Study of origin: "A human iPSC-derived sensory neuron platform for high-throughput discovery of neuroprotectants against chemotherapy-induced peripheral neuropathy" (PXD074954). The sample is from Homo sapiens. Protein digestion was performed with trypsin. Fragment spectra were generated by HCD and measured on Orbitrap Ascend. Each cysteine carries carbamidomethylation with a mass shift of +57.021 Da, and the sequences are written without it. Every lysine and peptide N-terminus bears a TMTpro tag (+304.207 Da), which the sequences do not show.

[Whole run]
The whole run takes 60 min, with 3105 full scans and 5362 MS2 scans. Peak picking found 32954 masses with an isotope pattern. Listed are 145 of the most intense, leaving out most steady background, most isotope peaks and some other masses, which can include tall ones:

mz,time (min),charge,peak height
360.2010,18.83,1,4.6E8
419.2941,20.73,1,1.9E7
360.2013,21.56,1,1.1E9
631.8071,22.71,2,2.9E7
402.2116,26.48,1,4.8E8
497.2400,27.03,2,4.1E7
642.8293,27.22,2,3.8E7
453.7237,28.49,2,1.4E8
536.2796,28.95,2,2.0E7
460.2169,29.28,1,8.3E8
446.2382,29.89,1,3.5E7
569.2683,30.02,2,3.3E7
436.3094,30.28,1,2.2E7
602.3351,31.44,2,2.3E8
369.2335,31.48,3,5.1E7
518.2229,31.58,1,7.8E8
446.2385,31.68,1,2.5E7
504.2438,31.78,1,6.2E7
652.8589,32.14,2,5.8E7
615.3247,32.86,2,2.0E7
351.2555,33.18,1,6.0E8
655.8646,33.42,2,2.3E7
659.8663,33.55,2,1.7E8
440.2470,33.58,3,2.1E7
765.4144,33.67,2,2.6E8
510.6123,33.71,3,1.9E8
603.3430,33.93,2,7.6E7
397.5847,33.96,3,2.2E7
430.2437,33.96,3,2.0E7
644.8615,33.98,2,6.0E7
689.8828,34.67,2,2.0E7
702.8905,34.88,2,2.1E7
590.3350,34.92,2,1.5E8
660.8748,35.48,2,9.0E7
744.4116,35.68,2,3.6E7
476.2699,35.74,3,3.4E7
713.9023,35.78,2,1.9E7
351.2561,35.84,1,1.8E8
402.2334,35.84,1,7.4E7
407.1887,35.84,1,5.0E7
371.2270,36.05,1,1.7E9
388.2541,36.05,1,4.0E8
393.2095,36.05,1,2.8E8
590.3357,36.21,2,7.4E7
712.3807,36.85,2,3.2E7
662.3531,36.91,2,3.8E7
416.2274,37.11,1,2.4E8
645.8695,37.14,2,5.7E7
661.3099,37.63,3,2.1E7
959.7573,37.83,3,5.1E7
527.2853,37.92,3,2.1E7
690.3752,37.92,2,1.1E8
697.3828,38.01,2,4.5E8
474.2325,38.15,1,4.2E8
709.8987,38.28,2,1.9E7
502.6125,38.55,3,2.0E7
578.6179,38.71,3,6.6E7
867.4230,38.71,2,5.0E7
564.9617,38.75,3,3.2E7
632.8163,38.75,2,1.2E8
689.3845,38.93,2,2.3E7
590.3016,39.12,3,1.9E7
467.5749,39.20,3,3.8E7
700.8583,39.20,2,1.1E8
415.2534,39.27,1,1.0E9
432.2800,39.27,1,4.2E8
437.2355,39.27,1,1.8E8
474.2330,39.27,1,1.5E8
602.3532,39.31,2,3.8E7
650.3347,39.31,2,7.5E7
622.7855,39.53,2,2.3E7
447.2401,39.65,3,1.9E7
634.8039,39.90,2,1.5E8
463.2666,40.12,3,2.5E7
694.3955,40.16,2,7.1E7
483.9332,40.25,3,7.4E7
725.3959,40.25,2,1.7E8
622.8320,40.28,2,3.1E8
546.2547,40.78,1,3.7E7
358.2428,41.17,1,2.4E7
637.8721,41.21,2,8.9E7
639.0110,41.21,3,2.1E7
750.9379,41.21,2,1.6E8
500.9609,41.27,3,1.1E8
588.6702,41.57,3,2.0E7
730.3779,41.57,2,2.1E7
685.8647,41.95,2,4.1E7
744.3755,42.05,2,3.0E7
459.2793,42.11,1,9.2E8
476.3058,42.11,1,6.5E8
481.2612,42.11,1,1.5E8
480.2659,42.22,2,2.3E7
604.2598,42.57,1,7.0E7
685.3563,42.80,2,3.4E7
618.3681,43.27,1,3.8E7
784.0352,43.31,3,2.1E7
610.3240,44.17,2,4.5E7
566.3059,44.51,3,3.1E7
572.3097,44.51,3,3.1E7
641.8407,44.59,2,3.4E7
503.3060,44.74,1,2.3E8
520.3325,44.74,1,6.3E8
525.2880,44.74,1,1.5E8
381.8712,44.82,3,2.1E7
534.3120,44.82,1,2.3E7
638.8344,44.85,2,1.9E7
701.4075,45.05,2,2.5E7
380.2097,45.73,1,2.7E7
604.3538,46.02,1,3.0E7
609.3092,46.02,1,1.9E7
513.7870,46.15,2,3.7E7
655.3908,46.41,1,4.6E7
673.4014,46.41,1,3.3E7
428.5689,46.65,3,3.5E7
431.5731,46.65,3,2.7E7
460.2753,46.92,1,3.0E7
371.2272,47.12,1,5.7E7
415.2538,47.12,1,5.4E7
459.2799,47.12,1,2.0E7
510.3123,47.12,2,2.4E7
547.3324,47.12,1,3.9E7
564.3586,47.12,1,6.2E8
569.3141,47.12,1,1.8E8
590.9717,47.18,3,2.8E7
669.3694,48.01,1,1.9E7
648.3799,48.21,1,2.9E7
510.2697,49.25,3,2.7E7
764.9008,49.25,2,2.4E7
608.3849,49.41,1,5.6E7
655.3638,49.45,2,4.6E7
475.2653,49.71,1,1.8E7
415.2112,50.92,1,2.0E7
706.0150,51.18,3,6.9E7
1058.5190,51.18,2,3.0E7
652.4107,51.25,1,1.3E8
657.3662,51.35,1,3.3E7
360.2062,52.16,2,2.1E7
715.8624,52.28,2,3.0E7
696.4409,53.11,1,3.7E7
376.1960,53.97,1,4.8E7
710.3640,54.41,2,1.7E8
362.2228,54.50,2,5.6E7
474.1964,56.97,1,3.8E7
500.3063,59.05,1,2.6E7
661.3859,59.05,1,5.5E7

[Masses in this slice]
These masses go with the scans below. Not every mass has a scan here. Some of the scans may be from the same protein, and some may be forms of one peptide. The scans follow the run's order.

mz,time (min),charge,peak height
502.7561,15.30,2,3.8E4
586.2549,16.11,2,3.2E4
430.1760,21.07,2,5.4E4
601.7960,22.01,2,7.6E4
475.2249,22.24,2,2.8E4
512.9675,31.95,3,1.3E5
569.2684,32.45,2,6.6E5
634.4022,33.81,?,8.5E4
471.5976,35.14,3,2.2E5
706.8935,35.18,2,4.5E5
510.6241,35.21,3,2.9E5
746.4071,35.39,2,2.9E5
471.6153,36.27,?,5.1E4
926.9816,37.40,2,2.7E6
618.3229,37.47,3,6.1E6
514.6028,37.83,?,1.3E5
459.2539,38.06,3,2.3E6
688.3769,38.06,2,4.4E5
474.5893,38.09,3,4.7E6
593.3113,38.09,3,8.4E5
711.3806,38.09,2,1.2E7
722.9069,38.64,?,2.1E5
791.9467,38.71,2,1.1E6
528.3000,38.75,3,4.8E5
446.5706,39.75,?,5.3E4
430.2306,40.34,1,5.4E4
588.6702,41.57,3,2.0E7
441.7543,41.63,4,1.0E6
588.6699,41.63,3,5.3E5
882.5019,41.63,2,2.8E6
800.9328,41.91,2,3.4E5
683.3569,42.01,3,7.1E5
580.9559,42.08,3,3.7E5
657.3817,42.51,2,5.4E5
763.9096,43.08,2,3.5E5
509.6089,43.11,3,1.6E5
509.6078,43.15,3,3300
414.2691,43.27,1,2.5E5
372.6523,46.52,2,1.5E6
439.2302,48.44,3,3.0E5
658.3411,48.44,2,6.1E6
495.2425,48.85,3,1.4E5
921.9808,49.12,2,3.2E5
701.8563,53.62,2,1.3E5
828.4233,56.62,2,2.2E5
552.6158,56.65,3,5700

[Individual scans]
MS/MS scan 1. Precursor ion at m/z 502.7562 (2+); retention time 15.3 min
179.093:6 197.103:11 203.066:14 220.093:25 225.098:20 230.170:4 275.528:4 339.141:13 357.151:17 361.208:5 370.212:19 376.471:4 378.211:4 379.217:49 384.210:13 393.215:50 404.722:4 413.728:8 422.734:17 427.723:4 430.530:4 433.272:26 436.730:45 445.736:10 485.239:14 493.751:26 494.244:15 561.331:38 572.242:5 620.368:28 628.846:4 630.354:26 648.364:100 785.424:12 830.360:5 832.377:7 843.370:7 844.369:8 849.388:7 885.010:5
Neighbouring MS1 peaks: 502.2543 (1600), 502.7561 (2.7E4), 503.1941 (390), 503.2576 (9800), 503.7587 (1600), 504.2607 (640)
Assignments: 220.093: y2; 357.151: y3; 572.242: y6; 433.272: b1; 561.331: b3; 648.364: b4; 785.424: b5; 393.215: b5^2+; 436.730: b6^2+; 203.066: y2-17; 339.141: y3-18; 630.354: b4-18; 384.210: b5-18^2+; 427.723: b6-18^2+; 620.368: a4; 493.751: precursor-18^2+; 494.244: precursor-17^2+; 197.103: internal SH-28; 225.098: internal SH
Candidate: QAGSHSN (confidence 95%)

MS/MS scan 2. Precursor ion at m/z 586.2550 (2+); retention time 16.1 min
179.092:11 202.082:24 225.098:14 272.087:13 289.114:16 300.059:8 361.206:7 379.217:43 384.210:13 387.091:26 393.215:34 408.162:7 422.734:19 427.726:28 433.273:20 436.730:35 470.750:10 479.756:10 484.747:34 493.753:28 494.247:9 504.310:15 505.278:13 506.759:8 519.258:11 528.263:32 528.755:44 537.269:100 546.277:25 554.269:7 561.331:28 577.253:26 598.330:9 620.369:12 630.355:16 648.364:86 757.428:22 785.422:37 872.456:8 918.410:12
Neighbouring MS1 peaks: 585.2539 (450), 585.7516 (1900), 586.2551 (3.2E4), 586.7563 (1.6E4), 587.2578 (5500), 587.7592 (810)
Compared with scan 1, this peptide measures about 167.00 Da heavier. Shared peaks include that scan's b1, b3, b4, b5, b5^2+ and b6^2+. Shifted by that mass: that scan's y2 to 387.091 (y3 here).
Assignments: 300.059: y2; 387.091: y3; 433.273: b1; 504.310: b2; 561.331: b3; 648.364: b4; 785.422: b5; 393.215: b5^2+; 872.456: b6; 436.730: b6^2+; 493.753: b7^2+; 202.082: y2-98; 289.114: y3-98; 630.355: b4-18; 384.210: b5-18^2+; 427.726: b6-18^2+; 484.747: b7-18^2+; 620.369: a4; 757.428: a5; 537.269: precursor-98^2+; 577.253: precursor-18^2+; 225.098: internal SH
Candidate: QAGSHSNS[Phospho] (confidence 99%)

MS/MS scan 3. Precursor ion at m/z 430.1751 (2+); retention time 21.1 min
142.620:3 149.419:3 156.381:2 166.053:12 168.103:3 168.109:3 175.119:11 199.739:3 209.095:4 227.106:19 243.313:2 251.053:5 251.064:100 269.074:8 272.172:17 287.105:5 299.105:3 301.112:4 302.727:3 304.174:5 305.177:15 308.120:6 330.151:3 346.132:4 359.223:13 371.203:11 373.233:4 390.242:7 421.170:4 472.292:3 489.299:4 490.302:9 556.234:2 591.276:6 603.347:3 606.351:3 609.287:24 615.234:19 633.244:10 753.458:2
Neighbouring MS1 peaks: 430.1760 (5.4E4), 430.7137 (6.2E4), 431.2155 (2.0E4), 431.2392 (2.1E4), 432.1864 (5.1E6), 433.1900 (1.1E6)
Assignments: none made
Candidate: unassigned

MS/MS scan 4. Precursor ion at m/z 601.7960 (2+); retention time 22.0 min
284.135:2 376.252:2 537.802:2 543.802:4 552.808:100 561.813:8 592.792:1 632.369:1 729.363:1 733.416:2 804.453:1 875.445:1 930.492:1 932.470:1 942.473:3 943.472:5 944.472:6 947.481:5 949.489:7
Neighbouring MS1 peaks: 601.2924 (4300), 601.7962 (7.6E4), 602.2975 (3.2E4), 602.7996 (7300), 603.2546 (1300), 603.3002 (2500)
Assignments: 376.252: b1; 632.369: b5; 733.416: b6; 804.453: b7; 729.363: y9-98; 930.492: b9-98; 552.808: precursor-98^2+; 592.792: precursor-18^2+
Candidate: AAGGATAGS[Phospho]R (confidence 99%)

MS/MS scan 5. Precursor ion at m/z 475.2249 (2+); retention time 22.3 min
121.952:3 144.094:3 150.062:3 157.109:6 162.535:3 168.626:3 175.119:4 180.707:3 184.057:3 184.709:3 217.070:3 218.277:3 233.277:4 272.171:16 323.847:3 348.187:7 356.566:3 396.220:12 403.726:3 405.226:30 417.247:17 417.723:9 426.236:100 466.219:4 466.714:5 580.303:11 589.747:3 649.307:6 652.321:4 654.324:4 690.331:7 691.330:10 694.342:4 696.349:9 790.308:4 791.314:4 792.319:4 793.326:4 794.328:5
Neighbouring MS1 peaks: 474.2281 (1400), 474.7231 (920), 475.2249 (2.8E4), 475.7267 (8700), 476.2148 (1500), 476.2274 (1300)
Assignments: none made
Candidate: unidentified

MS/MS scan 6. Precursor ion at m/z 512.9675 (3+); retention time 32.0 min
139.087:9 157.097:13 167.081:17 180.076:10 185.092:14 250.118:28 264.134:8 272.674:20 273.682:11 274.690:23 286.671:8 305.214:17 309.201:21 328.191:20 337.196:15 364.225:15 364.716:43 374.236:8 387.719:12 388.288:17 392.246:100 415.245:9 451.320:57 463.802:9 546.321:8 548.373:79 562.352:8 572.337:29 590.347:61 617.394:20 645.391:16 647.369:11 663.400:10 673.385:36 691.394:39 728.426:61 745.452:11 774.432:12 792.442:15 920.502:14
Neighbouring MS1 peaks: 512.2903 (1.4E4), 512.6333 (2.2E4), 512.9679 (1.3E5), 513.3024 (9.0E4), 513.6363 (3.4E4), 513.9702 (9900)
Assignments: 451.320: y1; 548.373: y2; 274.690: y2^2+; 617.394: y3; 309.201: y3^2+; 745.452: y4; 392.246: b1; 590.347: b3; 691.394: b4; 792.442: b5; 920.502: b6; 728.426: y4-17; 364.225: y4-18^2+; 364.716: y4-17^2+; 572.337: b3-18; 673.385: b4-18; 774.432: b5-18; 562.352: a3; 663.400: a4; 139.087: internal S[Dehydrated]P-28; 167.081: internal S[Dehydrated]P; 305.214: cleaved tag
Candidate: SPTTTQS[Dehydrated]PK (confidence 90%)

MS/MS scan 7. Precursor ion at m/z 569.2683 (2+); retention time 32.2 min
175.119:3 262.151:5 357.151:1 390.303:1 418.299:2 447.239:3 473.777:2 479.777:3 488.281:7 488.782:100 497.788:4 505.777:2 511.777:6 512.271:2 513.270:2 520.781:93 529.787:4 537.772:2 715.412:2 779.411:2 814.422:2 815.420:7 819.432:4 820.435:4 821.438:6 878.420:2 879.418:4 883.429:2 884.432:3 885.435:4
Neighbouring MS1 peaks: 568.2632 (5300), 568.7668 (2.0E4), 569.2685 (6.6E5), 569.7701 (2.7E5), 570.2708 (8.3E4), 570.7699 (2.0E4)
Assignments: 175.119: y1; 262.151: y2; 418.299: b1; 390.303: a1
Candidate: LM[Oxidation]S[Phospho]GSSR (confidence 45%); LM[Oxidation]SGS[Phospho]SR (confidence 40%); another sequence or form (confidence 15%)
Too few site-determining ions to place the modification firmly.

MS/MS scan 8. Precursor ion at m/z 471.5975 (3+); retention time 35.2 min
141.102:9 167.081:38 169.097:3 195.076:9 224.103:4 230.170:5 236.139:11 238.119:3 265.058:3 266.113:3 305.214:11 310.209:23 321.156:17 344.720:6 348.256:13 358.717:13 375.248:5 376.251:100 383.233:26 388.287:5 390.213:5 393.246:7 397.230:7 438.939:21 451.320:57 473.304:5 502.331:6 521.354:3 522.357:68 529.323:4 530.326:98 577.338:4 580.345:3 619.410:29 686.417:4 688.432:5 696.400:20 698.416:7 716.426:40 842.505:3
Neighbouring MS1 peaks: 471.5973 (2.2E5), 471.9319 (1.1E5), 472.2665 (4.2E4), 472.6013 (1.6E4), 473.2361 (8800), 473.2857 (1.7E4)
Assignments: 451.320: y1; 522.357: y2; 619.410: y3; 310.209: y3^2+; 376.251: b1; 473.304: b2; 530.326: b3; 688.432: y4-98; 344.720: y4-98^2+; 393.246: y5-98^2+; 842.505: y6-98; 696.400: b5-98; 348.256: a1; 502.331: a3; 438.939: precursor-98^3+; 141.102: internal PA-28; 169.097: internal PA; 265.058: internal PS[Phospho]; 305.214: cleaved tag
Candidate: APGPS[Phospho]PAK (confidence 99%)

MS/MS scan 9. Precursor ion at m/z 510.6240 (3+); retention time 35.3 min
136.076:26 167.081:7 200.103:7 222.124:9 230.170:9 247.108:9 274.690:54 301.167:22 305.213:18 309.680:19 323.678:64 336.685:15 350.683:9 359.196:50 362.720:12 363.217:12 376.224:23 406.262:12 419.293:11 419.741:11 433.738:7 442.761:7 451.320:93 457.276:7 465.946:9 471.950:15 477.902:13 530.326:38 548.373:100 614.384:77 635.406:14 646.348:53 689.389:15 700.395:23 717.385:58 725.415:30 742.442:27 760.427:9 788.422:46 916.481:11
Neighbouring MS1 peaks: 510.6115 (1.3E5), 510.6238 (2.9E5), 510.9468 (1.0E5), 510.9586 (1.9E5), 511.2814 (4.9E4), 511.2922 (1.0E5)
Assignments: 451.320: y1; 614.384: y2; 742.442: y3; 442.761: y5^2+; 406.262: b1; 646.348: b4; 717.385: b5; 788.422: b6; 916.481: b7; 725.415: y3-17; 689.389: a5; 760.427: a6; 200.103: internal AQ; 136.076: imm. Y; 305.213: cleaved tag
Candidate: TGS[Dehydrated]NAAQYK (confidence 85%); another sequence or form (confidence 15%)

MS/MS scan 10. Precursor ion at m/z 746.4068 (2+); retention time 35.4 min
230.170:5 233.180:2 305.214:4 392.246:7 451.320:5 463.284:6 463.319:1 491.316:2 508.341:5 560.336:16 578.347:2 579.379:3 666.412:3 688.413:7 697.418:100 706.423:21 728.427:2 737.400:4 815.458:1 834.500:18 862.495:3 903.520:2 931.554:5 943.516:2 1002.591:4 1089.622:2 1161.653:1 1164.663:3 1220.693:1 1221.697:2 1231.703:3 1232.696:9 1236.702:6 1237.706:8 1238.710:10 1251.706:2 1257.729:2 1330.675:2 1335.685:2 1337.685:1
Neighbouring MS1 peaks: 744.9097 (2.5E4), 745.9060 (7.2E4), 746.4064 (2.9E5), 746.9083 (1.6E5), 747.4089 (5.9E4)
Assignments: 451.320: y1; 392.246: b1; 463.284: b2; 560.336: b3; 834.500: y6-98; 931.554: y7-98; 1002.591: y8-98; 943.516: b8-98; 697.418: precursor-98^2+; 737.400: precursor-18^2+; 305.214: cleaved tag
Candidate: SAPS[Phospho]TGGVK (confidence 20%); SAPST[Phospho]GGVK (confidence 20%); another sequence or form (confidence 60%)
Too few site-determining ions to place the modification firmly.

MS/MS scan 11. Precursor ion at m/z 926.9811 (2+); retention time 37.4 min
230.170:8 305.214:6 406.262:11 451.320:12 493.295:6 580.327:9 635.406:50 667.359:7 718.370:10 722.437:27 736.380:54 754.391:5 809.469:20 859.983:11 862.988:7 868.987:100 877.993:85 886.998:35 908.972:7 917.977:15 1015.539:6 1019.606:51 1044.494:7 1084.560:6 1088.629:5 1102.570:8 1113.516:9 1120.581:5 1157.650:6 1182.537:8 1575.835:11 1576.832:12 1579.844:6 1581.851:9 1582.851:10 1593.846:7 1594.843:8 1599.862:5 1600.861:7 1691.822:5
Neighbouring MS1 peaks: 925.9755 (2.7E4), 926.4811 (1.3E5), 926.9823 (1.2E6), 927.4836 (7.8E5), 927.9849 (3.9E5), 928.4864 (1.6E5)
Assignments: 451.320: y1; 635.406: y3; 722.437: y4; 809.469: y5; 1019.606: y7; 406.262: b1; 493.295: b2; 580.327: b3; 667.359: b4; 1044.494: b7; 1088.629: y8-98; 736.380: b5-98; 1113.516: b8-18; 1120.581: b9-98; 877.993: precursor-98^2+; 917.977: precursor-18^2+; 305.214: cleaved tag
Candidate: TSSSS[Phospho]PLSSPSK (confidence 99%)

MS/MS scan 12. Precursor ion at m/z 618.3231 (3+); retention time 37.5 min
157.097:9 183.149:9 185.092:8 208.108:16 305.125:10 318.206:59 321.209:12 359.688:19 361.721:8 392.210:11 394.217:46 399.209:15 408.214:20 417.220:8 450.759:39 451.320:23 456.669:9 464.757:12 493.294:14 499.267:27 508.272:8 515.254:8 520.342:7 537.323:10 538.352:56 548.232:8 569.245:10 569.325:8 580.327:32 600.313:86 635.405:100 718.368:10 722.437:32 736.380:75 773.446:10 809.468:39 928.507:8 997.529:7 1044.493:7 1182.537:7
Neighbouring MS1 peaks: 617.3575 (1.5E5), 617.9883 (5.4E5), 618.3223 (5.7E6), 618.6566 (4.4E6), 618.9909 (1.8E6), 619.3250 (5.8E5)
The same neutral mass as scan 11, at another charge and at about the same time. The peaks in common include that scan's b2, b3, b7, y1, y3, y4 and y5.
Assignments: 451.320: y1; 538.352: y2; 635.405: y3; 318.206: y3^2+; 722.437: y4; 361.721: y4^2+; 809.468: y5; 493.294: b2; 580.327: b3; 1044.493: b7; 520.342: y2-18; 736.380: b5-98; 157.097: internal SP-28; 185.092: internal SP
Candidate: TSSSS[Phospho]PLSSPSK (confidence 70%); TSSS[Phospho]SPLSSPSK (confidence 25%)
Too few site-determining ions to place the modification firmly.

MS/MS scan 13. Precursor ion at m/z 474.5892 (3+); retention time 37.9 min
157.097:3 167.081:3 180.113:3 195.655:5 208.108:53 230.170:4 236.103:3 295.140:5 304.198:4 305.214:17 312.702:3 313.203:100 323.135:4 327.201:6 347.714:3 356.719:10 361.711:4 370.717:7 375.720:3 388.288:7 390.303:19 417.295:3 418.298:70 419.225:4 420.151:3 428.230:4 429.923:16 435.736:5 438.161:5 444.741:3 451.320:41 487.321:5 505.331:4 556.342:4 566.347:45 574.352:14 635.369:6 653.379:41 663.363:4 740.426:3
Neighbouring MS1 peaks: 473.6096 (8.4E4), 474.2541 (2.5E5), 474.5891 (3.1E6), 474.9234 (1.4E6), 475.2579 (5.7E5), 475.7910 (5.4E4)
Assignments: 451.320: y1; 566.347: y2; 653.379: y3; 375.720: y4^2+; 418.298: b1; 505.331: b2; 635.369: y3-18; 487.321: b2-18; 574.352: b3-98; 390.303: a1; 305.214: cleaved tag
Candidate: ISS[Phospho]PSDK (confidence 95%)

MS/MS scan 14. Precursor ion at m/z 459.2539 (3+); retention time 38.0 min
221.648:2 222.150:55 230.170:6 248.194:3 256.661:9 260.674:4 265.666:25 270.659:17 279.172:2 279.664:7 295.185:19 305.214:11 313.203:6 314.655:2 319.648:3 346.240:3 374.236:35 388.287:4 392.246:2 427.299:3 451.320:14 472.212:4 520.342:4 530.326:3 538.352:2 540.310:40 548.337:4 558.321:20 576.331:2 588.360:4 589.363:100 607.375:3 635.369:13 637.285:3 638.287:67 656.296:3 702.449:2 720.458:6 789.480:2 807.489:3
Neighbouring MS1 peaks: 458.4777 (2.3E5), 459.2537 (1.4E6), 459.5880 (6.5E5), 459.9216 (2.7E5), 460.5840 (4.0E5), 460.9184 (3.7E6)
Assignments: 451.320: y1; 720.458: y4; 807.489: y5; 472.212: b1; 656.296: b3; 702.449: y4-18; 789.480: y5-18; 558.321: b3-98; 638.287: b3-18; 305.214: cleaved tag
Candidate: S[Phospho]PSTPAK (confidence 98%)

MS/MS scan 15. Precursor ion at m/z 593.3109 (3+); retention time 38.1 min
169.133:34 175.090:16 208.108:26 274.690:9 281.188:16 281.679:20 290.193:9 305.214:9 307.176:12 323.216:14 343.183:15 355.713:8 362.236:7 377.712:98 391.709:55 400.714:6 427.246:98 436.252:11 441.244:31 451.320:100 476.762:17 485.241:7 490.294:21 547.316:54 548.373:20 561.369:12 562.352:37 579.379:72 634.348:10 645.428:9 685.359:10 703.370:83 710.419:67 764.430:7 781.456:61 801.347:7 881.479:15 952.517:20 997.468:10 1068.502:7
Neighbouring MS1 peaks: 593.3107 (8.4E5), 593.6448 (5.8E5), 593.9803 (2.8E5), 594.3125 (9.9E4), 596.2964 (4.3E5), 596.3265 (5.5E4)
Assignments: 451.320: y1; 579.379: y2; 290.193: y2^2+; 710.419: y3; 355.713: y3^2+; 781.456: y4; 362.236: b1; 490.294: b2; 547.316: b3; 634.348: b4; 801.347: b5; 997.468: b7; 1068.502: b8; 561.369: y2-18; 562.352: y2-17; 281.679: y2-17^2+; 764.430: y4-17; 703.370: b5-98; 305.214: cleaved tag
Candidate: GQGSS[Phospho]PVAMQK (confidence 98%)

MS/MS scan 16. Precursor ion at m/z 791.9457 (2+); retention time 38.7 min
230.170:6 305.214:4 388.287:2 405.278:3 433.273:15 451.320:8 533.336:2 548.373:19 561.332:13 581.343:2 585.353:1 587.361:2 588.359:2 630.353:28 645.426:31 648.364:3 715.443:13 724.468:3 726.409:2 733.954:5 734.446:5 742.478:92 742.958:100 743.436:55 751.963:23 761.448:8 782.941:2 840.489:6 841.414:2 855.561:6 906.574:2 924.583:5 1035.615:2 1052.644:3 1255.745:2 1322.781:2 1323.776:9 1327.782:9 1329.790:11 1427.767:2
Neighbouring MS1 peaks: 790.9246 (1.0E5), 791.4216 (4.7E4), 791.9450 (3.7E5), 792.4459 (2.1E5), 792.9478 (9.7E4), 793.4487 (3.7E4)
Assignments: 451.320: y1; 548.373: y2; 645.426: y3; 742.478: y4; 855.561: y5; 433.273: b1; 561.332: b2; 841.414: b4; 724.468: y4-18; 924.583: y6-98; 1052.644: y7-98; 630.353: b3-98; 743.436: b4-98; 840.489: b5-98; 405.278: a1; 533.336: a2; 742.958: precursor-98^2+; 782.941: precursor-18^2+; 305.214: cleaved tag
Candidate: QQS[Phospho]LPPPK (confidence 99%)

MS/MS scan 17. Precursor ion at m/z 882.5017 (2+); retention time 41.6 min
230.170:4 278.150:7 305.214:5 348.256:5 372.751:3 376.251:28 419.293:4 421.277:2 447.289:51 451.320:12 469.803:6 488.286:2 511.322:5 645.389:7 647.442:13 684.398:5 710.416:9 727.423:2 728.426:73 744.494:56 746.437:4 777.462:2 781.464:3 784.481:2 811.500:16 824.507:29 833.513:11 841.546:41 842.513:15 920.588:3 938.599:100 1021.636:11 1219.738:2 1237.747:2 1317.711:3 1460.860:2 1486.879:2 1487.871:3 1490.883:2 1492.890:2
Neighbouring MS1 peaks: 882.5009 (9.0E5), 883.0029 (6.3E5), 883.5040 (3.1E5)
Assignments: 451.320: y1; 647.442: y3; 744.494: y4; 841.546: y5; 421.277: y5^2+; 938.599: y6; 469.803: y6^2+; 1317.711: y9; 376.251: b1; 447.289: b2; 645.389: b4; 1021.636: y7-98; 511.322: y7-98^2+; 1219.738: y9-98; 728.426: b5-98; 348.256: a1; 419.293: a2; 833.513: precursor-98^2+; 488.286: internal PPPPV; 305.214: cleaved tag
Candidate: AAPTT[Phospho]PPPPVK (confidence 99%)

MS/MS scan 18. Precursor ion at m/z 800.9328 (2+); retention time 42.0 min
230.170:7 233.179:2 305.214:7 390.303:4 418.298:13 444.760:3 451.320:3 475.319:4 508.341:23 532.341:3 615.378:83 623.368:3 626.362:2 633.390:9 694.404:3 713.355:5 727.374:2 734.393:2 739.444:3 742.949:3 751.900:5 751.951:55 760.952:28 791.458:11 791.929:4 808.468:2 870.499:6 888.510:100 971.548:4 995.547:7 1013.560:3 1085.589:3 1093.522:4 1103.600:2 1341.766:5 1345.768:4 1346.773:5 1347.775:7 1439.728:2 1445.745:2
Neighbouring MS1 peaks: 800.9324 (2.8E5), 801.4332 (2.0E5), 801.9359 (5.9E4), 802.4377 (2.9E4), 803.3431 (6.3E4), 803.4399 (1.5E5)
Assignments: 451.320: y1; 508.341: y2; 623.368: y3; 694.404: y4; 791.458: y5; 888.510: y6; 444.760: y6^2+; 418.298: b1; 475.319: b2; 532.341: b3; 713.355: b4; 1093.522: b8; 870.499: y6-18; 971.548: y7-98; 1085.589: y9-98; 615.378: b4-98; 995.547: b8-98; 390.303: a1; 751.951: precursor-98^2+; 791.929: precursor-18^2+; 305.214: cleaved tag
Candidate: LGGT[Phospho]PPADGK (confidence 99%)

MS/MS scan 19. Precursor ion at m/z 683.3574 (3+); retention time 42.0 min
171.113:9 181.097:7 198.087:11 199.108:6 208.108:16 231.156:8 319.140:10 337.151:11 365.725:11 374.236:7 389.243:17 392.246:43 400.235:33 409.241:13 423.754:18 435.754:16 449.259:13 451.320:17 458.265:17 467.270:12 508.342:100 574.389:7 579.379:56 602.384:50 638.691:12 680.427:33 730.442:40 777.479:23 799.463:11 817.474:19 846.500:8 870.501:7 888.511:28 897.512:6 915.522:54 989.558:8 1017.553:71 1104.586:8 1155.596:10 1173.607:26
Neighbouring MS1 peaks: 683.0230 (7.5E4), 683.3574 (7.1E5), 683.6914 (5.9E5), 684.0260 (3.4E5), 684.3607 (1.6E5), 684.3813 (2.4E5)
Assignments: 451.320: y1; 508.342: y2; 579.379: y3; 680.427: y4; 777.479: y5; 389.243: y5^2+; 392.246: b1; 602.384: b3; 730.442: b4; 817.474: b5; 888.511: b6; 1017.553: b7; 1104.586: b8; 846.500: y6-98; 423.754: y6-98^2+; 467.270: y7-98^2+; 799.463: b5-18; 870.501: b6-18; 1173.607: b9-98; 574.389: a3; 989.558: a7; 171.113: internal PT-28; 181.097: internal PT-18; 199.108: internal PT
Candidate: SPLQSAESS[Phospho]PTAGK (confidence 99%)

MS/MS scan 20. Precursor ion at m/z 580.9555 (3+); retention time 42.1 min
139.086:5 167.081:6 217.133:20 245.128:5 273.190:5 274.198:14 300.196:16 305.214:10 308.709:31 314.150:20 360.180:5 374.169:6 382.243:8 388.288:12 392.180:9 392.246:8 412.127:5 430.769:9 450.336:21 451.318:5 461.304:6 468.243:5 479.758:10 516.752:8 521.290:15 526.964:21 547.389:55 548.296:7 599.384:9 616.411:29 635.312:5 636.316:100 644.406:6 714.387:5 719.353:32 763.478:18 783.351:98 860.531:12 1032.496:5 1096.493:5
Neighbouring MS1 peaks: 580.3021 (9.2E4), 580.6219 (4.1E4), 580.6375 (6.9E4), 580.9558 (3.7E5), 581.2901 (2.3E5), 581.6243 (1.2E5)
Assignments: 451.318: y1; 392.246: b1; 521.290: b2; 636.316: b3; 783.351: b4; 719.353: b4-64; 305.214: cleaved tag
Candidate: SEDM[Oxidation]DFENK with an M+2 precursor (confidence 98%)

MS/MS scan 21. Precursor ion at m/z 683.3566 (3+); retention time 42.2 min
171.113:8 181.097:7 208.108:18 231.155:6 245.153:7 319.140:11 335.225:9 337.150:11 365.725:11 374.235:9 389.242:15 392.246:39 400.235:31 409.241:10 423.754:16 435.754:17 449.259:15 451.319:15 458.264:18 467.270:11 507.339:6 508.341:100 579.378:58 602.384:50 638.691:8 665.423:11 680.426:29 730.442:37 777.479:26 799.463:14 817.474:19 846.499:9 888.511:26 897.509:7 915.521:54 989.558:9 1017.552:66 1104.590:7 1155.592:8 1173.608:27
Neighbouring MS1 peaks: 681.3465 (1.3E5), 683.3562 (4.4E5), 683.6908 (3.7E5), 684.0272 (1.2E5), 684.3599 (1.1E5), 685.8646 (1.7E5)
Same precursor as scan 19 and at about the same time. Recurring here: that scan's b7, b8, y1, y2, y3, y4, y5 and y5^2+.
Assignments: 451.319: y1; 508.341: y2; 579.378: y3; 680.426: y4; 777.479: y5; 389.242: y5^2+; 392.246: b1; 602.384: b3; 730.442: b4; 817.474: b5; 888.511: b6; 1017.552: b7; 1104.590: b8; 846.499: y6-98; 423.754: y6-98^2+; 467.270: y7-98^2+; 799.463: b5-18; 1173.608: b9-98; 989.558: a7
Candidate: SPLQSAESS[Phospho]PTAGK (confidence 99%)

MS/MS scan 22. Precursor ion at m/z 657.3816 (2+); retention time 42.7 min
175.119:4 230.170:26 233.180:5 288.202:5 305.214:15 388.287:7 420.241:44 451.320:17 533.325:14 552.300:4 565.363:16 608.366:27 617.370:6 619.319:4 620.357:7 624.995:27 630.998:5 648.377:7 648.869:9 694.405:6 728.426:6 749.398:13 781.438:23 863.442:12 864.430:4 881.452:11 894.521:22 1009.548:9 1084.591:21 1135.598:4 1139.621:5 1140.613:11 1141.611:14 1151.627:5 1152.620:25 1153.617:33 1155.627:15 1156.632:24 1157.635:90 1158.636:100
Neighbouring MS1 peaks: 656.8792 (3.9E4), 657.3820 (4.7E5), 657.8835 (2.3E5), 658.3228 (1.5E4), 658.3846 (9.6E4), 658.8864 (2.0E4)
Assignments: 451.320: y1; 694.405: y4; 781.438: y5; 894.521: y6; 420.241: b1; 533.325: b2; 620.357: b3; 863.442: b6; 648.377: precursor-18^2+; 648.869: precursor-17^2+; 305.214: cleaved tag
Candidate: DLSDAGK (confidence 35%); another sequence or form (confidence 65%)

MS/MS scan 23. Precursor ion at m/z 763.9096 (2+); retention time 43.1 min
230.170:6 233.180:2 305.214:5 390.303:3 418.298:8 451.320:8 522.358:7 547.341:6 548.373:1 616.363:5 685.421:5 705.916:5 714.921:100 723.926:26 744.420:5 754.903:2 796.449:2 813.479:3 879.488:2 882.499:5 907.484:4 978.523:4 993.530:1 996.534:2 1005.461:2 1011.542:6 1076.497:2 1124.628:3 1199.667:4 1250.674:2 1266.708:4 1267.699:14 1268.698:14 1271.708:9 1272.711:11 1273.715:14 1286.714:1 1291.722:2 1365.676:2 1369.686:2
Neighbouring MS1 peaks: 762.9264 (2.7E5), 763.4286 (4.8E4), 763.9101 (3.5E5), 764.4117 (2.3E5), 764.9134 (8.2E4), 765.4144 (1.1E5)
Assignments: 451.320: y1; 522.358: y2; 685.421: y3; 813.479: y4; 418.298: b1; 547.341: b2; 1005.461: b5; 1076.497: b6; 796.449: y4-17; 882.499: y5-98; 1011.542: y6-98; 616.363: b3-98; 744.420: b4-98; 907.484: b5-98; 978.523: b6-98; 390.303: a1; 714.921: precursor-98^2+; 754.903: precursor-18^2+; 305.214: cleaved tag
Candidate: LES[Phospho]QYAK (confidence 99%)

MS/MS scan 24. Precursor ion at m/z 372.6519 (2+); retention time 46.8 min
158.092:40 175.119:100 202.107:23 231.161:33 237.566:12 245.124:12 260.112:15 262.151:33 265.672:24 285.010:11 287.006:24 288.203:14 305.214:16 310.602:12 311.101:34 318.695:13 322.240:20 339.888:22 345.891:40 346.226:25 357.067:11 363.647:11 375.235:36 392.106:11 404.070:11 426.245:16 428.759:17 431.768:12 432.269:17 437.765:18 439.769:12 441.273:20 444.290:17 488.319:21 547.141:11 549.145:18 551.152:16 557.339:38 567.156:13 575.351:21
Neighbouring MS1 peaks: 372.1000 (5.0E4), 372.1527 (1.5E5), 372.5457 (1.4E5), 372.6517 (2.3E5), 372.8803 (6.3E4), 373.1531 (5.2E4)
Assignments: none made
Candidate: not identified

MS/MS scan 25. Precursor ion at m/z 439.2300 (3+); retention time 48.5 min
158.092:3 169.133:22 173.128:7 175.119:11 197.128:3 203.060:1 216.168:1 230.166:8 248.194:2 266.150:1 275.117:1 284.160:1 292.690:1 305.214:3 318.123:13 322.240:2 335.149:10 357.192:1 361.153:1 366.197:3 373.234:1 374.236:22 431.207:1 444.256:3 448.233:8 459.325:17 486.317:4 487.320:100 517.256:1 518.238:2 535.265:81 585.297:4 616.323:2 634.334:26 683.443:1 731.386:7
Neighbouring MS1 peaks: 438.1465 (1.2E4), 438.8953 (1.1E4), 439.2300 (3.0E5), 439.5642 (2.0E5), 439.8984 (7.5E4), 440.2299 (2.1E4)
Assignments: 175.119: y1; 335.149: y2; 448.233: y3; 535.265: y4; 634.334: y5; 731.386: y6; 366.197: y6^2+; 585.297: b2; 158.092: y1-17; 318.123: y2-17; 431.207: y3-17; 517.256: y4-18; 518.238: y4-17; 616.323: y5-18; 357.192: y6-18^2+; 487.320: b2-98; 683.443: b4-98; 169.133: internal PV-28; 197.128: internal PV; 266.150: internal PVS-18; 284.160: internal PVS; 361.153: internal SIC; 305.214: cleaved tag
Candidate: S[Phospho]LPVSICR (confidence 99%)

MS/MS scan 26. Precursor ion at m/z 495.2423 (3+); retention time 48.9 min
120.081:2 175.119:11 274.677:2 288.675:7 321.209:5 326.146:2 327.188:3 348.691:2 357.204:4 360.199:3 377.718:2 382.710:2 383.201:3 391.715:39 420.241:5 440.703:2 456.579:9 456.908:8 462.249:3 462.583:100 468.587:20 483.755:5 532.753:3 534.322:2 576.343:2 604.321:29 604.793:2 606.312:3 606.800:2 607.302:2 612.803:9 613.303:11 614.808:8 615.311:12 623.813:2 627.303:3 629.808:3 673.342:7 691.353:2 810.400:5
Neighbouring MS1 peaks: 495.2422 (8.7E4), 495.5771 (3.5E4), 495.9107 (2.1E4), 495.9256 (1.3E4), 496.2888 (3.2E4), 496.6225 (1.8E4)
Assignments: 175.119: y1; 360.199: y3; 604.321: y5; 420.241: b1; 576.343: b2; 288.675: b2^2+; 357.204: b3^2+; 440.703: b4^2+; 673.342: y6-98; 810.400: y7-98; 483.755: y8-98^2+; 348.691: b3-17^2+; 391.715: b4-98^2+; 606.312: b8-98^2+; 462.583: precursor-98^3+; 120.081: imm. F
Candidate: DRHS[Phospho]PFGQR (confidence 98%)

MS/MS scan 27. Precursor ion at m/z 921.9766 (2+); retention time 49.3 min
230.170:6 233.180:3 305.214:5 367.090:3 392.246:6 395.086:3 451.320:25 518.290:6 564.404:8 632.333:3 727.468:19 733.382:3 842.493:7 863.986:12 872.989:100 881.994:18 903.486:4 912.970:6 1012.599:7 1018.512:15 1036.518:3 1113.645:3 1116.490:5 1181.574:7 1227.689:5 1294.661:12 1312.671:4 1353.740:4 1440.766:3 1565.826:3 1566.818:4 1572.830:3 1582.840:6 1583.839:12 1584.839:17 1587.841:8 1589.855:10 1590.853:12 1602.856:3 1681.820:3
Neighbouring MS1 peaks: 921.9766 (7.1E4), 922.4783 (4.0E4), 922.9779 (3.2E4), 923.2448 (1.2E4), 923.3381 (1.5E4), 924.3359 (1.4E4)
Assignments: 451.320: y1; 564.404: y2; 727.468: y3; 842.493: y4; 1012.599: y6; 1113.645: y7; 1227.689: y8; 392.246: b1; 1116.490: b8; 1353.740: y10-98; 518.290: b3-98; 632.333: b4-98; 733.382: b5-98; 903.486: b7-98; 1018.512: b8-98; 1181.574: b9-98; 1294.661: b10-98; 872.989: precursor-98^2+; 912.970: precursor-18^2+; 305.214: cleaved tag
Candidate: SGS[Phospho]NTGLDYIK (confidence 98%)

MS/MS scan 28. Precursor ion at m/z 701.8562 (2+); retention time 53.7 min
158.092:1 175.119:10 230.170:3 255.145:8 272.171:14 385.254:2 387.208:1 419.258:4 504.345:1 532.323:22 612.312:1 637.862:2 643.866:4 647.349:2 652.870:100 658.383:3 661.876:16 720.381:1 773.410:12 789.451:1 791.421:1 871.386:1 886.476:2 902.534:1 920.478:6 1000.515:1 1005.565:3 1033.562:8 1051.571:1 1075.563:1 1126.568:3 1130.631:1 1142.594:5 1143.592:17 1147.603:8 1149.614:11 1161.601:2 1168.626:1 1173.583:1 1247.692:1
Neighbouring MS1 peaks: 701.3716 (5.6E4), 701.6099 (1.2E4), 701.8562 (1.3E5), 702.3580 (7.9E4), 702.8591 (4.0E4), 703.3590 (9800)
Assignments: 175.119: y1; 272.171: y2; 385.254: y3; 532.323: y4; 647.349: y5; 419.258: b1; 871.386: b5; 158.092: y1-17; 255.145: y2-17; 886.476: y8-98; 658.383: b4-98; 773.410: b5-98; 920.478: b6-98; 1033.562: b7-98; 504.345: a2; 652.870: precursor-98^2+
Candidate: NIGS[Phospho]DFIPR (confidence 99%)

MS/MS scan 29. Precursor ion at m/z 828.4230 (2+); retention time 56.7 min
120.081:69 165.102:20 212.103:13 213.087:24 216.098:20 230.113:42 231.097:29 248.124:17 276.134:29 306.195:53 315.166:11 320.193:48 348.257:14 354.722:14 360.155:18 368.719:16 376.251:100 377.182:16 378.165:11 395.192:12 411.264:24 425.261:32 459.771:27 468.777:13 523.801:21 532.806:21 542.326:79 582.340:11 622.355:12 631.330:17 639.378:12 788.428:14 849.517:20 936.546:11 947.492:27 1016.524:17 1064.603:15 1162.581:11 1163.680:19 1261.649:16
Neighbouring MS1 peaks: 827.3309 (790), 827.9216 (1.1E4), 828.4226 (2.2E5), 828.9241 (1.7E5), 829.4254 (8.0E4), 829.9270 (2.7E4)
Assignments: 248.124: y2; 395.192: y3; 376.251: b1; 947.492: b6; 1162.581: b8; 1261.649: b9; 230.113: y2-18; 231.097: y2-17; 377.182: y3-18; 378.165: y3-17; 542.326: b3-98; 639.378: b4-98; 849.517: b6-98; 936.546: b7-98; 1064.603: b8-98; 1163.680: b9-98; 348.257: a1; 216.098: internal SQ; 276.134: internal FQ; 315.166: internal SQV; 622.355: internal PPLSQV; 120.081: imm. F
Candidate: APS[Phospho]PPLSQVFQT (confidence 99%)

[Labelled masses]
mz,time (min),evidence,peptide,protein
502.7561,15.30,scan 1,QAGSHSN,PTPRA
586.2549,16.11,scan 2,QAGSHSNS[Phospho],PTPRA
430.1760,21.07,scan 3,unassigned,-
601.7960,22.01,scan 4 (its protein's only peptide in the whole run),AAGGATAGS[Phospho]R,MTMR1 (rests on one peptide)
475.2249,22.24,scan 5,unassigned,-
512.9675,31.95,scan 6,SPTTTQS[Dehydrated]PK,TRIP12
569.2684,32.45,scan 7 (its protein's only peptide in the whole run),LM[Oxidation]S[Phospho]GSSR (site uncertain),FRMD5 (rests on one peptide)
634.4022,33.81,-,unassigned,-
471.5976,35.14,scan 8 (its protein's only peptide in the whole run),APGPS[Phospho]PAK,USP42 (rests on one peptide)
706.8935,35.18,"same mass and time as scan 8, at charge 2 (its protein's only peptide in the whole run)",APGPS[Phospho]PAK,USP42 (rests on one peptide)
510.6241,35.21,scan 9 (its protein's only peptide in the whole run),TGS[Dehydrated]NAAQYK,AFAP1 (rests on one peptide)
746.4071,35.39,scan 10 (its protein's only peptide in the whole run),SAPS[Phospho]TGGVK (only a guess),"H3-3A, if the peptide is right (rests on one peptide)"
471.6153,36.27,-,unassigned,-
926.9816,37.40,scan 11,TSSSS[Phospho]PLSSPSK,TEX2
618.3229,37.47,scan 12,TSSSS[Phospho]PLSSPSK (site uncertain),TEX2
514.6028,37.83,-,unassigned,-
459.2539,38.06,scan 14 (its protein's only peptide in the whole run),S[Phospho]PSTPAK,MYBBP1A (rests on one peptide)
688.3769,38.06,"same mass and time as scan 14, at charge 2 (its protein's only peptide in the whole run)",S[Phospho]PSTPAK,MYBBP1A (rests on one peptide)
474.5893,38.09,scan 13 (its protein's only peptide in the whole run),ISS[Phospho]PSDK,NSD2 (rests on one peptide)
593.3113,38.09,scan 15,GQGSS[Phospho]PVAMQK,VCL
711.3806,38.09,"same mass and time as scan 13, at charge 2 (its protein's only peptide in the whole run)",ISS[Phospho]PSDK,NSD2 (rests on one peptide)
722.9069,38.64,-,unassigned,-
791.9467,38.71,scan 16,QQS[Phospho]LPPPK,LIMCH1
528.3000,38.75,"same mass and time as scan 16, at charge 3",QQS[Phospho]LPPPK,LIMCH1
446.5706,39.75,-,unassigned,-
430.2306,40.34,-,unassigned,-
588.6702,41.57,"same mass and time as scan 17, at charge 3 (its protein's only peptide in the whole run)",AAPTT[Phospho]PPPPVK,NCKIPSD (rests on one peptide)
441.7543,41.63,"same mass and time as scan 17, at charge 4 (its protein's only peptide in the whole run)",AAPTT[Phospho]PPPPVK,NCKIPSD (rests on one peptide)
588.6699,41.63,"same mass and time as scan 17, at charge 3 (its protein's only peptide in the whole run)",AAPTT[Phospho]PPPPVK,NCKIPSD (rests on one peptide)
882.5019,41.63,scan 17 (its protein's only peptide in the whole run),AAPTT[Phospho]PPPPVK,NCKIPSD (rests on one peptide)
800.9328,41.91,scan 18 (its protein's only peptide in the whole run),LGGT[Phospho]PPADGK,ZBTB9 (rests on one peptide)
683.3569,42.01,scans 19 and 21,SPLQSAESS[Phospho]PTAGK,TEX2
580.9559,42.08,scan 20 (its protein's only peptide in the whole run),SEDM[Oxidation]DFENK with an M+2 precursor,CHD6 (rests on one peptide)
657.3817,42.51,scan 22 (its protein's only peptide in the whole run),DLSDAGK (only a guess),"IQSEC2, if the peptide is right (rests on one peptide)"
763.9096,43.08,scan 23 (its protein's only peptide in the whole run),LES[Phospho]QYAK,DST (rests on one peptide)
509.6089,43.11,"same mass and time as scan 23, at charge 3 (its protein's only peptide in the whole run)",LES[Phospho]QYAK,DST (rests on one peptide)
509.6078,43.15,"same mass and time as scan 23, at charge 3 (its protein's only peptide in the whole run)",LES[Phospho]QYAK,DST (rests on one peptide)
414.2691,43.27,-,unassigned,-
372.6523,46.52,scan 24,unassigned,-
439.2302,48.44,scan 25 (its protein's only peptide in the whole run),S[Phospho]LPVSICR,SASH1 (rests on one peptide)
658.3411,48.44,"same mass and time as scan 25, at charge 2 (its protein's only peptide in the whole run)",S[Phospho]LPVSICR,SASH1 (rests on one peptide)
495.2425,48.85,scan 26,DRHS[Phospho]PFGQR,ZNF608
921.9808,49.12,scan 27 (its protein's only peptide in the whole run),SGS[Phospho]NTGLDYIK,HRH1 (rests on one peptide)
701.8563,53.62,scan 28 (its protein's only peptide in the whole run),NIGS[Phospho]DFIPR,MAP3K8 (rests on one peptide)
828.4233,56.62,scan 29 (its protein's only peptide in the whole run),APS[Phospho]PPLSQVFQT,EIF4ENIF1 (rests on one peptide)
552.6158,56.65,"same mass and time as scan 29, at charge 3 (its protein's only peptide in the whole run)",APS[Phospho]PPLSQVFQT,EIF4ENIF1 (rests on one peptide)

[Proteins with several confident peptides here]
- Scans 1 and 2: 2 peptides of Receptor-type tyrosine-protein phosphatase alpha (PTPRA, P18433). These scans cover residues 182-189 of its 802 residues.
- Scans 11, 12, 19 and 21: 2 peptides of Testis-expressed protein 2 (TEX2, Q8IWB9). These scans cover residues 158-169 and 794-807 of its 1127 residues.